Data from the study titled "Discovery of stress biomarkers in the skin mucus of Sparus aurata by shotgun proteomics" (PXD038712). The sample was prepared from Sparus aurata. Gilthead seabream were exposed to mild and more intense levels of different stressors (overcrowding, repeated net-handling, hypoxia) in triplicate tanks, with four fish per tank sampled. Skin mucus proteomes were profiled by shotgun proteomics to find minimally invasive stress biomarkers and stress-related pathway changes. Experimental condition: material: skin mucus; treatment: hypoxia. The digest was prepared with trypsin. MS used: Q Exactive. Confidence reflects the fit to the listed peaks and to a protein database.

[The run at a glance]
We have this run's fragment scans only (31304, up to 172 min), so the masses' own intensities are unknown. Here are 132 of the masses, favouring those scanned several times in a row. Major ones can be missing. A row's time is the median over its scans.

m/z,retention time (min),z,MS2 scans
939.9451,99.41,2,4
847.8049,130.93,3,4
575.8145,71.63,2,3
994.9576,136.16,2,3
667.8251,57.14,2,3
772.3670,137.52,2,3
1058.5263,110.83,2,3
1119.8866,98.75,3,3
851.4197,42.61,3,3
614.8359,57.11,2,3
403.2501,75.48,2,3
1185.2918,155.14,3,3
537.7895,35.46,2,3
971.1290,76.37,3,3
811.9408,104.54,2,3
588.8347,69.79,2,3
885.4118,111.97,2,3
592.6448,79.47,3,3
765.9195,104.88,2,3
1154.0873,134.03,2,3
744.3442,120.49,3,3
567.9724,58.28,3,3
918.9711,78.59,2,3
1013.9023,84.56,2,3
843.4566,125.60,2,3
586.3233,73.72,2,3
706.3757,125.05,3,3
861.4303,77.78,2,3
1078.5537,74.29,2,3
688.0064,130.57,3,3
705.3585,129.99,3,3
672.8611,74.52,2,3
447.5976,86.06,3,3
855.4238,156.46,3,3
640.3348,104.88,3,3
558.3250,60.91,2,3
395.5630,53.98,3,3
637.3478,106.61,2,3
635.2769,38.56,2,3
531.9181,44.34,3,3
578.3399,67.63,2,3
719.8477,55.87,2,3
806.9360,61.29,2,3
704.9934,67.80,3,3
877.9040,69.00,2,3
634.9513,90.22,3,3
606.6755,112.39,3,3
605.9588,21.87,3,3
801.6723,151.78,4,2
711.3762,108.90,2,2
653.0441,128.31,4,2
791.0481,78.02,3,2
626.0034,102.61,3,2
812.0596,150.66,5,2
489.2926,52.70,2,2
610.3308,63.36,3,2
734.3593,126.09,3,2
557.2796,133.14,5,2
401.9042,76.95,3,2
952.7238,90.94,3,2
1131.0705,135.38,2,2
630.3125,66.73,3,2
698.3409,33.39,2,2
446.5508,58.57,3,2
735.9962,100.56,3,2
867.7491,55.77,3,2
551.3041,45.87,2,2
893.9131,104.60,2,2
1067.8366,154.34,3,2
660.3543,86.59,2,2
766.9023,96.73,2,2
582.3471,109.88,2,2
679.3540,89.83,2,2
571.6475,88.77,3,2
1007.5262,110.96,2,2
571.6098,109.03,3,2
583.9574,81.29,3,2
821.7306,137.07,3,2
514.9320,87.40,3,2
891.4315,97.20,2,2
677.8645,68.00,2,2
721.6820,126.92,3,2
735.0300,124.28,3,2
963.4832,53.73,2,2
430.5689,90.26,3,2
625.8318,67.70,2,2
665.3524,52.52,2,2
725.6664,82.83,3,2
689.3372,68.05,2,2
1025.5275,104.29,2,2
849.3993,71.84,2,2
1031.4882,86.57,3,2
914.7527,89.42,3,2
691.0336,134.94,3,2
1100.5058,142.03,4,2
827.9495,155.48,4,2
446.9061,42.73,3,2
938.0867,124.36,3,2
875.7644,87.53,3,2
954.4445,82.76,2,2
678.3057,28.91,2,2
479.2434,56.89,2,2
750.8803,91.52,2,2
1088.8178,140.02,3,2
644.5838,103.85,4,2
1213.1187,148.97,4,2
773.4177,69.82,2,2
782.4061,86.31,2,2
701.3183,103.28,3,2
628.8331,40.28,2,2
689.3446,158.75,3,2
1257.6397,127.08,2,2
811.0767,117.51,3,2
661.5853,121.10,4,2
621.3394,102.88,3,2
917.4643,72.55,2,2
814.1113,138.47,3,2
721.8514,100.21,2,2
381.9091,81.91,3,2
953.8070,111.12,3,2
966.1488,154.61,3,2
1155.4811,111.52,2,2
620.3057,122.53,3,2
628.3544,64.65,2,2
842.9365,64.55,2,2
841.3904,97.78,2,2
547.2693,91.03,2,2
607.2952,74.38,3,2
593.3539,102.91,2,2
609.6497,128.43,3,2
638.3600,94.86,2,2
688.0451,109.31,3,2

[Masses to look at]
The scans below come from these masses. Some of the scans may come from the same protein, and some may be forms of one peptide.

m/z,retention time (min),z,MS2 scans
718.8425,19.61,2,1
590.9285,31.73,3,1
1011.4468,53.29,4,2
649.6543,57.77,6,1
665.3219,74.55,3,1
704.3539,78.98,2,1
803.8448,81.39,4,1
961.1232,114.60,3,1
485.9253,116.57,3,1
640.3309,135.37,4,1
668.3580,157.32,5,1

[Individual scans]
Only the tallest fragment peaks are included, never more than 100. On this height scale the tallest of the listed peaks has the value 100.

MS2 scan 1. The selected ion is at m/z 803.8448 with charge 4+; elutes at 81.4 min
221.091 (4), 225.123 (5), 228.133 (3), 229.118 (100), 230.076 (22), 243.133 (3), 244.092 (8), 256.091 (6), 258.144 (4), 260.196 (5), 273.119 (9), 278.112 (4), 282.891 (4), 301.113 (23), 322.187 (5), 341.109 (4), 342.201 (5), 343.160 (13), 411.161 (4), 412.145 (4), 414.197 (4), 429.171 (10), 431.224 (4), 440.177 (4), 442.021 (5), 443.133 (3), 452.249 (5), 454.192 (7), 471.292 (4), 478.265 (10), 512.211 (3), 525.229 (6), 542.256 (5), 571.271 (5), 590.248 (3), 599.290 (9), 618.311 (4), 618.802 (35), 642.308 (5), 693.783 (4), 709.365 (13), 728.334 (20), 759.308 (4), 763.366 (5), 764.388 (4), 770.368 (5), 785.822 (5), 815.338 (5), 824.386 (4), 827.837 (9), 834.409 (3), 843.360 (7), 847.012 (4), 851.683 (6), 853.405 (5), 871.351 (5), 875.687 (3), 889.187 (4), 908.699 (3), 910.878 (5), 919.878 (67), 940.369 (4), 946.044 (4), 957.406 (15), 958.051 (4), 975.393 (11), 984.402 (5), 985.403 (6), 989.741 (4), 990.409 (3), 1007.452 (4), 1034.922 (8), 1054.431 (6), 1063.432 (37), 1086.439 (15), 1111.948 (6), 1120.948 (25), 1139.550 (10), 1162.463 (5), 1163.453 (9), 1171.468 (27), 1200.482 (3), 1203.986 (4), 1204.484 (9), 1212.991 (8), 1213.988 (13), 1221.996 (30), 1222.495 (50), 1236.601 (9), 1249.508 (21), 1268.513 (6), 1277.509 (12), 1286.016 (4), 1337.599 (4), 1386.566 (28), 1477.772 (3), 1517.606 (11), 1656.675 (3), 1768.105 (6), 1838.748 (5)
Peaks accounted for: y2 +FR = 322.187, y4 +NY = 599.290, y5 +E = 728.334, y6 +D = 843.360, y7 +N = 957.406, y8 +E = 1086.439, y9 +Y = 1249.508, y10 +H = 1386.566, y10²⁺ = 693.783, y11 +M = 1517.606, y11²⁺ = 759.308, y12²⁺ +H = 827.837, y13²⁺ +S = 871.351, y14 +P = 1838.748, y14²⁺ = 919.878, y15²⁺ +E = 984.402, y16²⁺ +T = 1034.922, y17²⁺ +G = 1063.432, y18²⁺ +D = 1120.948, y19²⁺ +T = 1171.468, y20²⁺ +T = 1221.996, y21²⁺ +Q = 1286.016, b2 +VE = 229.118, b3 +I = 342.201, b6 +GGD = 571.271, b7 +A = 642.308, b8 +Q = 770.368, y7-NH3 = 940.369, y14-H2O²⁺ = 910.878, y15-H2O²⁺ = 975.393, y17-H2O²⁺ = 1054.431, y18-H2O²⁺ = 1111.948, y19-H2O²⁺ = 1162.463, y20-H2O²⁺ = 1212.991, y21-NH3²⁺ = 1277.509, b9-H2O = 853.405, int(EI-H2O) = 225.123, int(IGG) = 228.133, int(ND) = 230.076, int(EI) = 243.133, int(EN) = 244.092, int(NY) = 278.112, int(GGDA) = 301.113, int(IGGD) = 343.160, int(PSHMH) = 590.248, y20²⁺ 13C = 1222.495
Putative peptide: VEIGGDAQTTDGTEPSHMHYENDENYFR (99%)
Protein: Galactocerebrosidase (GALC, A0A671XEL4)

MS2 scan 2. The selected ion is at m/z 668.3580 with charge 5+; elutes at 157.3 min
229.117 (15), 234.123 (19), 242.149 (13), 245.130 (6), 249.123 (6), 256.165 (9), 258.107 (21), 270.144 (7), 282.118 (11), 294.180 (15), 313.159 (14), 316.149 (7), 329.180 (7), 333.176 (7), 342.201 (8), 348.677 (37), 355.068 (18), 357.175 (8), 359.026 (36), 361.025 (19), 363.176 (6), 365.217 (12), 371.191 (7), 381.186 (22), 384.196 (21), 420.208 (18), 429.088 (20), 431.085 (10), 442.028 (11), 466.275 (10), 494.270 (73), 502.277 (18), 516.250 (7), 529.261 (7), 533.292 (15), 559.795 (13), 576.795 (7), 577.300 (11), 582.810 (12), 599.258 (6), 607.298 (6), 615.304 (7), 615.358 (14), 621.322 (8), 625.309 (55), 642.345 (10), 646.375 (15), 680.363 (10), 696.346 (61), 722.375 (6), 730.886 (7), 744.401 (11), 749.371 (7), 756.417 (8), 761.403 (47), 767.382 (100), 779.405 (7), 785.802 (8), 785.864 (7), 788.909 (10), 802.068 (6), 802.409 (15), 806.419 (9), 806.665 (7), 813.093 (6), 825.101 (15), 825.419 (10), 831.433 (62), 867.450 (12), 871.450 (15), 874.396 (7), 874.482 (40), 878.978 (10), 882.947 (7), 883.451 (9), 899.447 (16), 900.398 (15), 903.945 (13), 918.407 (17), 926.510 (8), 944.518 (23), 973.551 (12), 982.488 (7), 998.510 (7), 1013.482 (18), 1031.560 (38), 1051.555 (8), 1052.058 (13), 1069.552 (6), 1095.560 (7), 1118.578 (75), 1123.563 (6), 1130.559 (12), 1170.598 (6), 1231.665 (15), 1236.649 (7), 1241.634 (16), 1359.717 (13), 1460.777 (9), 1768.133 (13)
Peaks accounted for: y2 +FK = 294.180, y3 +A = 365.217, y4 +H = 502.277, y5 +L = 615.358, y6 +E = 744.401, y7 +S = 831.433, y8 +L = 944.518, y10 +SS = 1118.578, y10²⁺ = 559.795, y11 +L = 1231.665, y13 +GA = 1359.717, y13²⁺ = 680.363, y14 +T = 1460.777, y14²⁺ = 730.886, y20²⁺ = 1051.555, b3 +HGS = 282.118, b4 +V = 381.186, b5 +I = 494.270, b6 +M = 625.309, b6²⁺ = 313.159, b7 +A = 696.346, b7²⁺ = 348.677, b8 +A = 767.382, b8²⁺ = 384.196, b18²⁺ = 882.947, y8-H2O = 926.510, y14-NH3²⁺ = 722.375, b4-H2O = 363.176, b6-H2O = 607.298, b8-H2O = 749.371, a5 = 466.275, int(ID) = 229.117, int(AAV) = 242.149, int(IM) = 245.130, int(GEA) = 258.107, int(GALS) = 329.180, int(AVGE) = 357.175, int(GEAI) = 371.191, b18²⁺ 13C = 883.451, y20²⁺ 13C = 1052.058
Putative peptide: HGSVIMAAVGEAIGKIDDLTGALSSLSELHAFK (99%)
Protein: Alpha-2 globin (Q19LH2)

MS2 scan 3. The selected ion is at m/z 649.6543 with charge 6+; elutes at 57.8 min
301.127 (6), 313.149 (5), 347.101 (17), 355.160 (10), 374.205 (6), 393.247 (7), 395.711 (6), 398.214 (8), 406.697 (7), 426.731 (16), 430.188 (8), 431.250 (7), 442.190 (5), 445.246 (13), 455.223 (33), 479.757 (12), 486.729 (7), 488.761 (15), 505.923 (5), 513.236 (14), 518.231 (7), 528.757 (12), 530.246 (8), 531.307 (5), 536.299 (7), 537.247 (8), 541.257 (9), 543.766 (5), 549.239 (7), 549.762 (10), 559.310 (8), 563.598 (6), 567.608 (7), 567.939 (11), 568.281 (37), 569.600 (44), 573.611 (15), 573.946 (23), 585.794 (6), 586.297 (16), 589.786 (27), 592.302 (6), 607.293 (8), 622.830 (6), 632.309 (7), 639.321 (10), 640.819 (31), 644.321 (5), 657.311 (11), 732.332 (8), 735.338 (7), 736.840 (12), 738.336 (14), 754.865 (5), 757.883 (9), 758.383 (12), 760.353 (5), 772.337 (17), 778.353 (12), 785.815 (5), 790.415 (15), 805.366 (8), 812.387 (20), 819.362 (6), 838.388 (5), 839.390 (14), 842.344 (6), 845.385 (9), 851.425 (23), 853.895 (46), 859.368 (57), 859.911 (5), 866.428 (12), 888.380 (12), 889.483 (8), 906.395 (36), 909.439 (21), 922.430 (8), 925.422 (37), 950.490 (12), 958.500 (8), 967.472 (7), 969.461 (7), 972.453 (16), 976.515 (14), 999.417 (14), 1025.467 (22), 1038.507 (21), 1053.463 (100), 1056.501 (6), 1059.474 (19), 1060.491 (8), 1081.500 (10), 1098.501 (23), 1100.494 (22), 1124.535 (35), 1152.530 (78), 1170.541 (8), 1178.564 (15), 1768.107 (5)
Peaks accounted for: no ion series assigned
Putative peptide: not identified
Seems to contain ions of: KLPHAGGEVSLSDMQHNK, charge 3, m/z 650.00; its peaks: y3 = 398.214, y5 = 657.311, y6 = 772.337, y7 = 859.368, b9 = 889.483, y8 = 972.453, b10 = 976.515

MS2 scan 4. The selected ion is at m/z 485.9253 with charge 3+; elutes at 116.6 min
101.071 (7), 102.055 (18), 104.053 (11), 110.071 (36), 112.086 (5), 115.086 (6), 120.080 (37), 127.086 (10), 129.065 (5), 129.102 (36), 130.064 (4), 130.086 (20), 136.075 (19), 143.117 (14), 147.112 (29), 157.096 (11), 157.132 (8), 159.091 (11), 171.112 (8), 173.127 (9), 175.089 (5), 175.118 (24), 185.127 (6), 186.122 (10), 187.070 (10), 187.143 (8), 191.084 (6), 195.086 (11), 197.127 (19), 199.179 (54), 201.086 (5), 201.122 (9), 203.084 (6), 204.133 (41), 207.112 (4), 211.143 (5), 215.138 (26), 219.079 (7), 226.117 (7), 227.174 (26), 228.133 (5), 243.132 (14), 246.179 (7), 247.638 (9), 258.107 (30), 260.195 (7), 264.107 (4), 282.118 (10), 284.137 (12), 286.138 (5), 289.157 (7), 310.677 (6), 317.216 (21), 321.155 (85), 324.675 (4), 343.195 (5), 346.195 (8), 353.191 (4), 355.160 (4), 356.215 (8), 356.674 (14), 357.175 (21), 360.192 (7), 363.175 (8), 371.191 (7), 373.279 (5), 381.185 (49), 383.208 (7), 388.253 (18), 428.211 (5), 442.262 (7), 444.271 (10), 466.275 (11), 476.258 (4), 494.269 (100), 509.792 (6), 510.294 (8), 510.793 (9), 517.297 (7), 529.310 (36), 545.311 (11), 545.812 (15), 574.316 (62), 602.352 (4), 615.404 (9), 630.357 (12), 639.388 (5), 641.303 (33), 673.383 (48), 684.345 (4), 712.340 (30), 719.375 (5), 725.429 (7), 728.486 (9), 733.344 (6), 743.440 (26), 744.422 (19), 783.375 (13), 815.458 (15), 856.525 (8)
Relative to scan 2, the neutral mass is about 1882.00 Da lighter. The peaks in common include that scan's b3, b4 and b5.
Peaks accounted for: y1 +K = 147.112, y2 +G = 204.133, y3 +I = 317.216, y4 +A = 388.253, y5 +E = 517.297, y6 +G = 574.316, y7 +V = 673.383, y8 +A = 744.422, y9 +A = 815.458, b2 +HG = 195.086, b3 +S = 282.118, b4 +V = 381.185, b5 +I = 494.269, b5²⁺ = 247.638, b6 +M(+15.99) = 641.303, b6²⁺ = 321.155, b7 +A = 712.340, b7²⁺ = 356.674, b8 +A = 783.375, y1-H2O = 129.102, y1-NH3 = 130.086, y2-H2O = 186.122, b3-H2O = 264.107, b4-H2O = 363.175, b5-H2O = 476.258, b8-CH4SO = 719.375, a4 = 353.191, a5 = 466.275, a7 = 684.345, int(AV-CO) = 143.117, int(VG) = 157.096, int(AI-CO) = 157.132, int(AV) = 171.112, int(AI) = 185.127, int(GE) = 187.070, int(M(+15.99)A-CO) = 191.084, int(EA) = 201.086, int(M(+15.99)A) = 219.079, int(AVG) = 228.133, int(GEA) = 258.107, int(VGE) = 286.138, int(AVGE) = 357.175, int(VIM(+15.99)) = 360.192, int(GEAI) = 371.191, E immonium = 102.055, M immonium = 104.053, H immonium = 110.071
Putative peptide: HGSVIM(+15.99)AAVGEAIGK (99%)
Protein: Alpha-2 globin (Q19LH2)
Likely also present: EILEILIK, charge 2, m/z 485.81; its peaks: b2 = 243.132, y2 = 260.195, b3 = 356.215, y3 = 373.279, y5 = 615.404, y6 = 728.486

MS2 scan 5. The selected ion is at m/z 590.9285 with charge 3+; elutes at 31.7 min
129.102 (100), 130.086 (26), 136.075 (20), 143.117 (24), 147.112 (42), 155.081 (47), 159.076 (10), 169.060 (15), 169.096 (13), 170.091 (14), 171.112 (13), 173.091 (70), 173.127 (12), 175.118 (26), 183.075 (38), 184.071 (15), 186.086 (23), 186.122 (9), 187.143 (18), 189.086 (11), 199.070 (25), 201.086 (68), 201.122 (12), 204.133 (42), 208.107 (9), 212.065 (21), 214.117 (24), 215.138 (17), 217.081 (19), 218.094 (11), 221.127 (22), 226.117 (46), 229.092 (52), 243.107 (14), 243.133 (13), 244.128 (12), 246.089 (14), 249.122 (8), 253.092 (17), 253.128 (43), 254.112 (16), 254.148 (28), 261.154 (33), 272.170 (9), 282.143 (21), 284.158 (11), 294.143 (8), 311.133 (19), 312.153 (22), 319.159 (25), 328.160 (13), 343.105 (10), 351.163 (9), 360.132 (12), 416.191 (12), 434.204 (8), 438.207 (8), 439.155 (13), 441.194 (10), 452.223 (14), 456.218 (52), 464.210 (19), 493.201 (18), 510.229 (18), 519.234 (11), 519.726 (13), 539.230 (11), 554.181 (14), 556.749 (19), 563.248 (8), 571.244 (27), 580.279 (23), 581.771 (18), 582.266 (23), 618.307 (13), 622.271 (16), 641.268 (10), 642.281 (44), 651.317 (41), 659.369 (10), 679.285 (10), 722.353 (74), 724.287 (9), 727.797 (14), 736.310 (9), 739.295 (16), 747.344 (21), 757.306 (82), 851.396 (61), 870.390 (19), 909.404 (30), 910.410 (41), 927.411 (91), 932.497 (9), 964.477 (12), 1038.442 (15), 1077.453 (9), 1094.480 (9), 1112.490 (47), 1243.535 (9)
Peaks accounted for: y1 +K = 147.112, y2 +G = 204.133, y3 +D = 319.159, y4 +H = 456.218, y5 +D = 571.244, y6 +A = 642.281, y7 +D = 757.306, y8 +L = 870.390, y9 +G = 927.411, y9²⁺ = 464.210, y11 +GQ = 1112.490, y11²⁺ = 556.749, y12 +M = 1243.535, y12²⁺ = 622.271, y13²⁺ +N = 679.285, y14²⁺ +N = 736.310, b2 +EA = 201.086, y1-H2O = 129.102, y1-NH3 = 130.086, y2-H2O = 186.122, y4-H2O = 438.207, y7-H2O = 739.295, y9-H2O = 909.404, y10-NH3 = 1038.442, y10-H2O²⁺ = 519.234, y10-NH3²⁺ = 519.726, y11-H2O = 1094.480, y14-NH3²⁺ = 727.797, b2-H2O = 183.075, b3-H2O = 282.143, b5-H2O = 510.229, b6-H2O = 641.268, a2 = 173.091, int(GQG) = 243.107, int(VNN) = 328.160, int(NNM) = 360.132, int(DADH) = 439.155
Putative peptide: EAVNNMGQGLDADHDGK (99%)
Protein: S100 calcium binding protein U (s100u, A0A671UU33)
Likely also present: ESIEAAQNYR, charge 2, m/z 590.78; its peaks: y1 = 175.118, b2 = 217.081, y3 = 452.223, y4 = 580.279, y5 = 651.317, y6 = 722.353, y7 = 851.396, y8 = 964.477

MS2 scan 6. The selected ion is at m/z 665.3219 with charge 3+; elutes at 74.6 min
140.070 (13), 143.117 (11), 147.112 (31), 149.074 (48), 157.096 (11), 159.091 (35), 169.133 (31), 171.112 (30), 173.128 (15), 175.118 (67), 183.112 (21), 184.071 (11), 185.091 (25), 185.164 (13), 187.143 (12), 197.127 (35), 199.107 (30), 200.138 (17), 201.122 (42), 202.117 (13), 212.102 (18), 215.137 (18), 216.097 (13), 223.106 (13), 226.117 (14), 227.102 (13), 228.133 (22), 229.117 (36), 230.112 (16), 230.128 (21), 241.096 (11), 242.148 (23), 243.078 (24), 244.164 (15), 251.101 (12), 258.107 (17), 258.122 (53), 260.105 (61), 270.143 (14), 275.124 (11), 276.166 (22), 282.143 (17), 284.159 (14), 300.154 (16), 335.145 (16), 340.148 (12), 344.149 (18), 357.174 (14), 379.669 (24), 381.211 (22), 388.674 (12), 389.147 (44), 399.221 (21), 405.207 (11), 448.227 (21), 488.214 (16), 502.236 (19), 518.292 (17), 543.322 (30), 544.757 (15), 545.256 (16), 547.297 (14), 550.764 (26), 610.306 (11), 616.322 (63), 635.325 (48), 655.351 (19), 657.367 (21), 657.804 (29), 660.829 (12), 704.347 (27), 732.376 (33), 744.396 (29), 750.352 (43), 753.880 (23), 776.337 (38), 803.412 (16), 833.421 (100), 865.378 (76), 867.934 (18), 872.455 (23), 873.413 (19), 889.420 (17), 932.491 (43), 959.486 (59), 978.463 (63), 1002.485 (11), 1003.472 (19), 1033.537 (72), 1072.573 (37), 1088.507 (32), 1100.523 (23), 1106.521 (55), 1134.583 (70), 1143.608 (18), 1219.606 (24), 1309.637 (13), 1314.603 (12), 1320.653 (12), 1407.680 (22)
Peaks accounted for: y1 +R = 175.118, y6 = 635.325, y7 +D = 750.352, y8 +D = 865.378, y9 +I = 978.463, y10 +Q = 1106.521, y11 +L = 1219.606, y11²⁺ = 610.306, y12 +T = 1320.653, y12²⁺ = 660.829, y13 +S = 1407.680, y13²⁺ = 704.347, y14²⁺ +V = 753.880, y15²⁺ +V = 803.412, y16²⁺ +E = 867.934, b2 +MQ = 260.105, b3 +E = 389.147, b4 +V = 488.214, y10-H2O = 1088.507, y10-H2O²⁺ = 544.757, b2-NH3 = 243.078, int(QEV) = 357.174, y10-H2O²⁺ 13C = 545.256
Putative peptide: MQEVVSTLQIDDGSGMKR (90%)
Protein: DNA damage-binding protein 1 (DDB1, A0A671TT62)
Likely also present: WALSQSNPSALR, charge 2, m/z 665.35; its peaks: b2 = 258.122, y5 = 543.322, y6 = 657.367, y7 = 744.396, y8 = 872.455, y9 = 959.486, y10 = 1072.573, y11 = 1143.608

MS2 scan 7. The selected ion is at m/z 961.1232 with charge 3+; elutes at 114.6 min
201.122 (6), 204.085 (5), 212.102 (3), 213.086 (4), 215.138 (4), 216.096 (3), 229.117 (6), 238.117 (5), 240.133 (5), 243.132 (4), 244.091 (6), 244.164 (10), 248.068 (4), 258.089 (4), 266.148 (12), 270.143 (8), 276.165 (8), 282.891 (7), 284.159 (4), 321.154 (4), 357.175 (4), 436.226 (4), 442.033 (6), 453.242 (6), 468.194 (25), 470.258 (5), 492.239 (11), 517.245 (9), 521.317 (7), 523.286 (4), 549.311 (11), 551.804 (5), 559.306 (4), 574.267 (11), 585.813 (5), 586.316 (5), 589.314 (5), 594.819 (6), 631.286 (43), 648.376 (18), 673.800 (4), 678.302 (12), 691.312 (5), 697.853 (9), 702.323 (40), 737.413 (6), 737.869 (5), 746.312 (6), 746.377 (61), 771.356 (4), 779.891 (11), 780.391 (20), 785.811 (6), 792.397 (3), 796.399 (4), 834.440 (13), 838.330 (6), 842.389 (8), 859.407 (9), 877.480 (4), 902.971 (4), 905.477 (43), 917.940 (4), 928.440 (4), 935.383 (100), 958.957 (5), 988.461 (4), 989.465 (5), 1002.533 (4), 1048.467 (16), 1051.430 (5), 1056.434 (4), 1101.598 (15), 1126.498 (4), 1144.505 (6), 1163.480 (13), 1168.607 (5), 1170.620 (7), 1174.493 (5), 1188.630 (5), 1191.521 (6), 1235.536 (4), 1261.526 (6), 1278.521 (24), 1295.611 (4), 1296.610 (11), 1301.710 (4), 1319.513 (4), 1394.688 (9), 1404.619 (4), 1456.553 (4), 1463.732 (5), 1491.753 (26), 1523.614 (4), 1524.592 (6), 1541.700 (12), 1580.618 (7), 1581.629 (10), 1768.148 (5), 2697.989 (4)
Peaks accounted for: y2 +TR = 276.165, y4 +SE = 492.239, y6 +GE = 678.302, y7 +C(+57.02) = 838.330, y8 +P = 935.383, y8²⁺ = 468.194, y9 +L = 1048.467, y10 +D = 1163.480, y11 +D = 1278.521, y13 +NM = 1523.614, y14 +G = 1580.618, b4 = 436.226, b5 +I = 549.311, b6 +V = 648.376, b8 +GE = 834.440, b9 +A = 905.477, b9²⁺ = 453.242, b10 +P = 1002.533, b11 +V = 1101.598, b12 +S = 1188.630, b12²⁺ = 594.819, b13 +L = 1301.710, b12-H2O = 1170.620, b12-H2O²⁺ = 585.813, a5 = 521.317, a9 = 877.480, int(PVS-H2O) = 266.148, int(PVS) = 284.159, int(VGEA) = 357.175, b12-H2O²⁺ 13C = 586.316, y14 13C = 1581.629
Putative peptide: LGQHIVGEAPVSLGNMDDLPC(+57.02)GESETR (99%)
Protein: Elongation factor Ts, mitochondrial (TSFM, A0A671TIF7)

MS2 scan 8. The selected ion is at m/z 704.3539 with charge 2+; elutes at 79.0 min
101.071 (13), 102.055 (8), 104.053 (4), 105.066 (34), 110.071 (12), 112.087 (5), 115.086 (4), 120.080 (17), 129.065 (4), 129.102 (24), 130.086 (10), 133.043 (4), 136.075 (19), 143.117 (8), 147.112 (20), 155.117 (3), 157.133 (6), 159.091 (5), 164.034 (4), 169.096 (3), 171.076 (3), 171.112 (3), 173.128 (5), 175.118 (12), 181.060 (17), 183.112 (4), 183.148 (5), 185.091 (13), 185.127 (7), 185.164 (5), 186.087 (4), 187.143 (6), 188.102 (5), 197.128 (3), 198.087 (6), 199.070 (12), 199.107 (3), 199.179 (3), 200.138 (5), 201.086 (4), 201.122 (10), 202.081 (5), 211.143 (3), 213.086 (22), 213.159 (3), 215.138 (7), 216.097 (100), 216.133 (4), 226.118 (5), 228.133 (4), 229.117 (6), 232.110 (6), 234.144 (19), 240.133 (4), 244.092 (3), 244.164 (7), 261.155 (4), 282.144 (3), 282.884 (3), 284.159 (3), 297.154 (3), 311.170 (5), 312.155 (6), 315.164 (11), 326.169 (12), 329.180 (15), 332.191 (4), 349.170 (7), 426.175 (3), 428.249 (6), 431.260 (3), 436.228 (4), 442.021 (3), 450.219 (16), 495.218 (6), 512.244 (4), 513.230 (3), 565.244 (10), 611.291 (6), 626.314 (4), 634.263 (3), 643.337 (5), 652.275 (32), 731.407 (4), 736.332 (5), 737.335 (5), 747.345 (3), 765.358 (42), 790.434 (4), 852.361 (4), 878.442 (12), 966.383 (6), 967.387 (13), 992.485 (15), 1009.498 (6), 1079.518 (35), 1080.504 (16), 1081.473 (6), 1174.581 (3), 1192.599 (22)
Peaks accounted for: y1 +K = 147.112, y2 +S = 234.144, y3 +D = 349.170, y4 +T = 450.219, y5 +D = 565.244, y6 +S = 652.275, y7 +L = 765.358, y8 +I = 878.442, y9 +N = 992.485, y10 +S = 1079.518, y11 +L = 1192.599, b2 +SQ = 216.097, b3 +L = 329.180, b6 +SNI = 643.337, y1-H2O = 129.102, y1-NH3 = 130.086, y2-H2O = 216.133, y6-H2O = 634.263, y7-H2O = 747.345, b2-H2O = 198.087, b2-NH3 = 199.070, b3-H2O = 311.170, b3-NH3 = 312.155, b5-H2O = 512.244, b5-NH3 = 513.230, b6-NH3 = 626.314, a2 = 188.102, int(LS-CO) = 173.128, int(LS-H2O) = 183.112, int(NI-CO) = 200.138, int(LS) = 201.122, int(SN) = 202.081, int(NI) = 228.133, int(LSN-H2O) = 297.154, int(LSN) = 315.164, int(LSNI) = 428.249, Q immonium = 101.071
Putative peptide: SQLSNILSDTDSK (99%)
Protein: S100 calcium binding protein U (s100u, A0A671UU33)

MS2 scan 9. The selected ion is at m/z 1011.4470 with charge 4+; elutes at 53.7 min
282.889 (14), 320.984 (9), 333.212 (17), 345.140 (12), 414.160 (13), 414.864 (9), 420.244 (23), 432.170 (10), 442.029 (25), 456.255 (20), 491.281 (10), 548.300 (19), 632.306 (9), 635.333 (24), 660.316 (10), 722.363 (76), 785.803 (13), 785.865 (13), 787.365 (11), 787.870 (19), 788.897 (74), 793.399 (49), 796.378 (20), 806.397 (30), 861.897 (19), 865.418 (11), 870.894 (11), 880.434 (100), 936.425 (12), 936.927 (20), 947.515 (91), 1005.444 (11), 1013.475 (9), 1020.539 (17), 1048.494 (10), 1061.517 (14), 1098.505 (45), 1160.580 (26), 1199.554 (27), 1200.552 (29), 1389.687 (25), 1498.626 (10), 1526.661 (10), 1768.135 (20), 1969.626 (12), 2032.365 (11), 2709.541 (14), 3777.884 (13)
Peaks accounted for: no ion series assigned
Putative peptide: unknown

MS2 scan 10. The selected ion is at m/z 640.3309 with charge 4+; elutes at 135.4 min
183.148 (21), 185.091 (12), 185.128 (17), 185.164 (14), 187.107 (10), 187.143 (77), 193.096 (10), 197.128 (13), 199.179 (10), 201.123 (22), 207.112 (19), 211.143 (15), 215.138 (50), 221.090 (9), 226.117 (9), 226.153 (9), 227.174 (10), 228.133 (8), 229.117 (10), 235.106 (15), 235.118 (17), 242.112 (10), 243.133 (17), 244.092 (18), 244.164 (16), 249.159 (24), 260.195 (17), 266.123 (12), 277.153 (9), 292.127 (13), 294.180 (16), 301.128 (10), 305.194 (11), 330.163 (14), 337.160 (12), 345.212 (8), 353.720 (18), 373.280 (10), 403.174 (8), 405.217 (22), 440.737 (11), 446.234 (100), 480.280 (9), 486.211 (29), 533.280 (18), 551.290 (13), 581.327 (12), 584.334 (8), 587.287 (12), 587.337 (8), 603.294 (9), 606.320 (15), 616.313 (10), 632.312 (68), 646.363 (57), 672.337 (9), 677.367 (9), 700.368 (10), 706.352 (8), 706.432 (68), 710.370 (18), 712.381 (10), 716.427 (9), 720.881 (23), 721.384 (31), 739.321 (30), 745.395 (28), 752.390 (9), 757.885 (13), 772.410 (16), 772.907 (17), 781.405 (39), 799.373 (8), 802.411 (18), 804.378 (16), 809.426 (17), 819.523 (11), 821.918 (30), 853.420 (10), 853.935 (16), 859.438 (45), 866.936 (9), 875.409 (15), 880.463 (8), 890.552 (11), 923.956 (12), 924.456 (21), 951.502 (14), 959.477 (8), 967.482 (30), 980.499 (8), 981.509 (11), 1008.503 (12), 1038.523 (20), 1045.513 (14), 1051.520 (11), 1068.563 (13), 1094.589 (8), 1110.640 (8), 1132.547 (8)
Peaks accounted for: y2 +LK = 260.195, y3 +L = 373.280, y3²⁺ = 187.143, y9²⁺ = 584.334, y11²⁺ +AD = 677.367, y12²⁺ +S = 720.881, y13²⁺ +Y = 802.411, y14²⁺ +E = 866.936, y15²⁺ +N = 923.956, y15³⁺ = 616.313, y16²⁺ +A = 959.477, y17³⁺ +P = 672.337, y18²⁺ +S = 1051.520, b2 +TL = 215.138, b7 = 712.381, b2-H2O = 197.128, y12²⁺ 13C = 721.384, y15²⁺ 13C = 924.456
Putative peptide: TLLESPANEYSADDRC(+57.02)LIHLLK (99%)
Protein: Zgc:158403 (zgc:158403, A0A671XXT1)

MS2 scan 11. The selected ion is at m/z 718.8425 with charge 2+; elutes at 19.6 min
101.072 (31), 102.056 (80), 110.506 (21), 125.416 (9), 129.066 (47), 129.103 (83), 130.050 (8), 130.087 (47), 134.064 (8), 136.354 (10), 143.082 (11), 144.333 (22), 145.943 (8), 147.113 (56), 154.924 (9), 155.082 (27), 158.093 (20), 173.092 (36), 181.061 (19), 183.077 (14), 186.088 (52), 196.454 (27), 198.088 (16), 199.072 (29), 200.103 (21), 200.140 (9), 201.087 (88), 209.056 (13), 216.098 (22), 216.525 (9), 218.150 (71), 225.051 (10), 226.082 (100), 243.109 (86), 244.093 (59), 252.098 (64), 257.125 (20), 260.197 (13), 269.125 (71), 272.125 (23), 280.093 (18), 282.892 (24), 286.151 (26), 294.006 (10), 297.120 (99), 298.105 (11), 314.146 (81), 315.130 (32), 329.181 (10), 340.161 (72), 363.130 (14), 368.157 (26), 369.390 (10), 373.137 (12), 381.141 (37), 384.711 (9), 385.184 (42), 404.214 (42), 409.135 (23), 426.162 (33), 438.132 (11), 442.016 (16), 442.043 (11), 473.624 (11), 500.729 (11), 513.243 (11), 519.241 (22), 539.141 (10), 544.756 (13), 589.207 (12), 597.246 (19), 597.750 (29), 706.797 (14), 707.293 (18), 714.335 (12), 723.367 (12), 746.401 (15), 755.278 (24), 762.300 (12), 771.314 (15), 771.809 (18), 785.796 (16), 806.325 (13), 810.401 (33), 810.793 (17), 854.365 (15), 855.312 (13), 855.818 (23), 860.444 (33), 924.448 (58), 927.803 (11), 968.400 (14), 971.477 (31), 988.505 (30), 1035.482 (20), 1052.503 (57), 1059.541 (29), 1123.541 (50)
Peaks accounted for: y1 +K = 147.113, y2 +L = 260.197, y6 = 723.367, y7 +S = 810.401, y8 +N = 924.448, y9 +Q = 1052.503, y10 +A = 1123.541, b2 +GA = 129.066, b3 +N = 243.109, b4 +A = 314.146, b5 +A = 385.184, b6 +Q = 513.243, y1-H2O = 129.103, y1-NH3 = 130.087, y7-CH4SO = 746.401, y8-CH4SO = 860.444, y9-CH4SO = 988.505, y9-NH3 = 1035.482, y10-CH4SO = 1059.541, b3-NH3 = 226.082, b4-NH3 = 297.120, b5-NH3 = 368.157, a2 = 101.072, a4 = 286.151, int(ANA) = 257.125
Putative peptide: GANAAQNSSQM(+15.99)TLK (99%)
Protein: Zgc:158403 (zgc:158403, A0A671XXT1)

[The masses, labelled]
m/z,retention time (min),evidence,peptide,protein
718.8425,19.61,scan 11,GANAAQNSSQM(+15.99)TLK,Zgc:158403 (A0A671XXT1)
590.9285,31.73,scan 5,EAVNNMGQGLDADHDGK,s100u
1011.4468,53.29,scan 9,no label,-
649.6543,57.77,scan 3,no label,-
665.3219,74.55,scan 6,MQEVVSTLQIDDGSGMKR,DDB1
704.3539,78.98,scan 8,SQLSNILSDTDSK,s100u
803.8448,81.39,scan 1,VEIGGDAQTTDGTEPSHMHYENDENYFR,GALC
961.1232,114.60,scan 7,LGQHIVGEAPVSLGNMDDLPC(+57.02)GESETR,TSFM
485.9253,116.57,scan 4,HGSVIM(+15.99)AAVGEAIGK,Alpha-2 globin (Q19LH2)
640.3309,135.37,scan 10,TLLESPANEYSADDRC(+57.02)LIHLLK,Zgc:158403 (A0A671XXT1)
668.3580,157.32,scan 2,HGSVIMAAVGEAIGKIDDLTGALSSLSELHAFK,Alpha-2 globin (Q19LH2)

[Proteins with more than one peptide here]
- Scans 2 and 4: 2 peptides of Alpha-2 globin (Q19LH2). These scans cover residues 60-92 of its 143 residues.
- Scans 5 and 8: 2 peptides of S100 calcium binding protein U (s100u, A0A671UU33). These scans cover residues 33-62 of its 242 residues.
- Scans 10 and 11: 2 peptides of Zgc:158403 (zgc:158403, A0A671XXT1). These scans cover residues 6-19 and 446-467 of its 564 residues.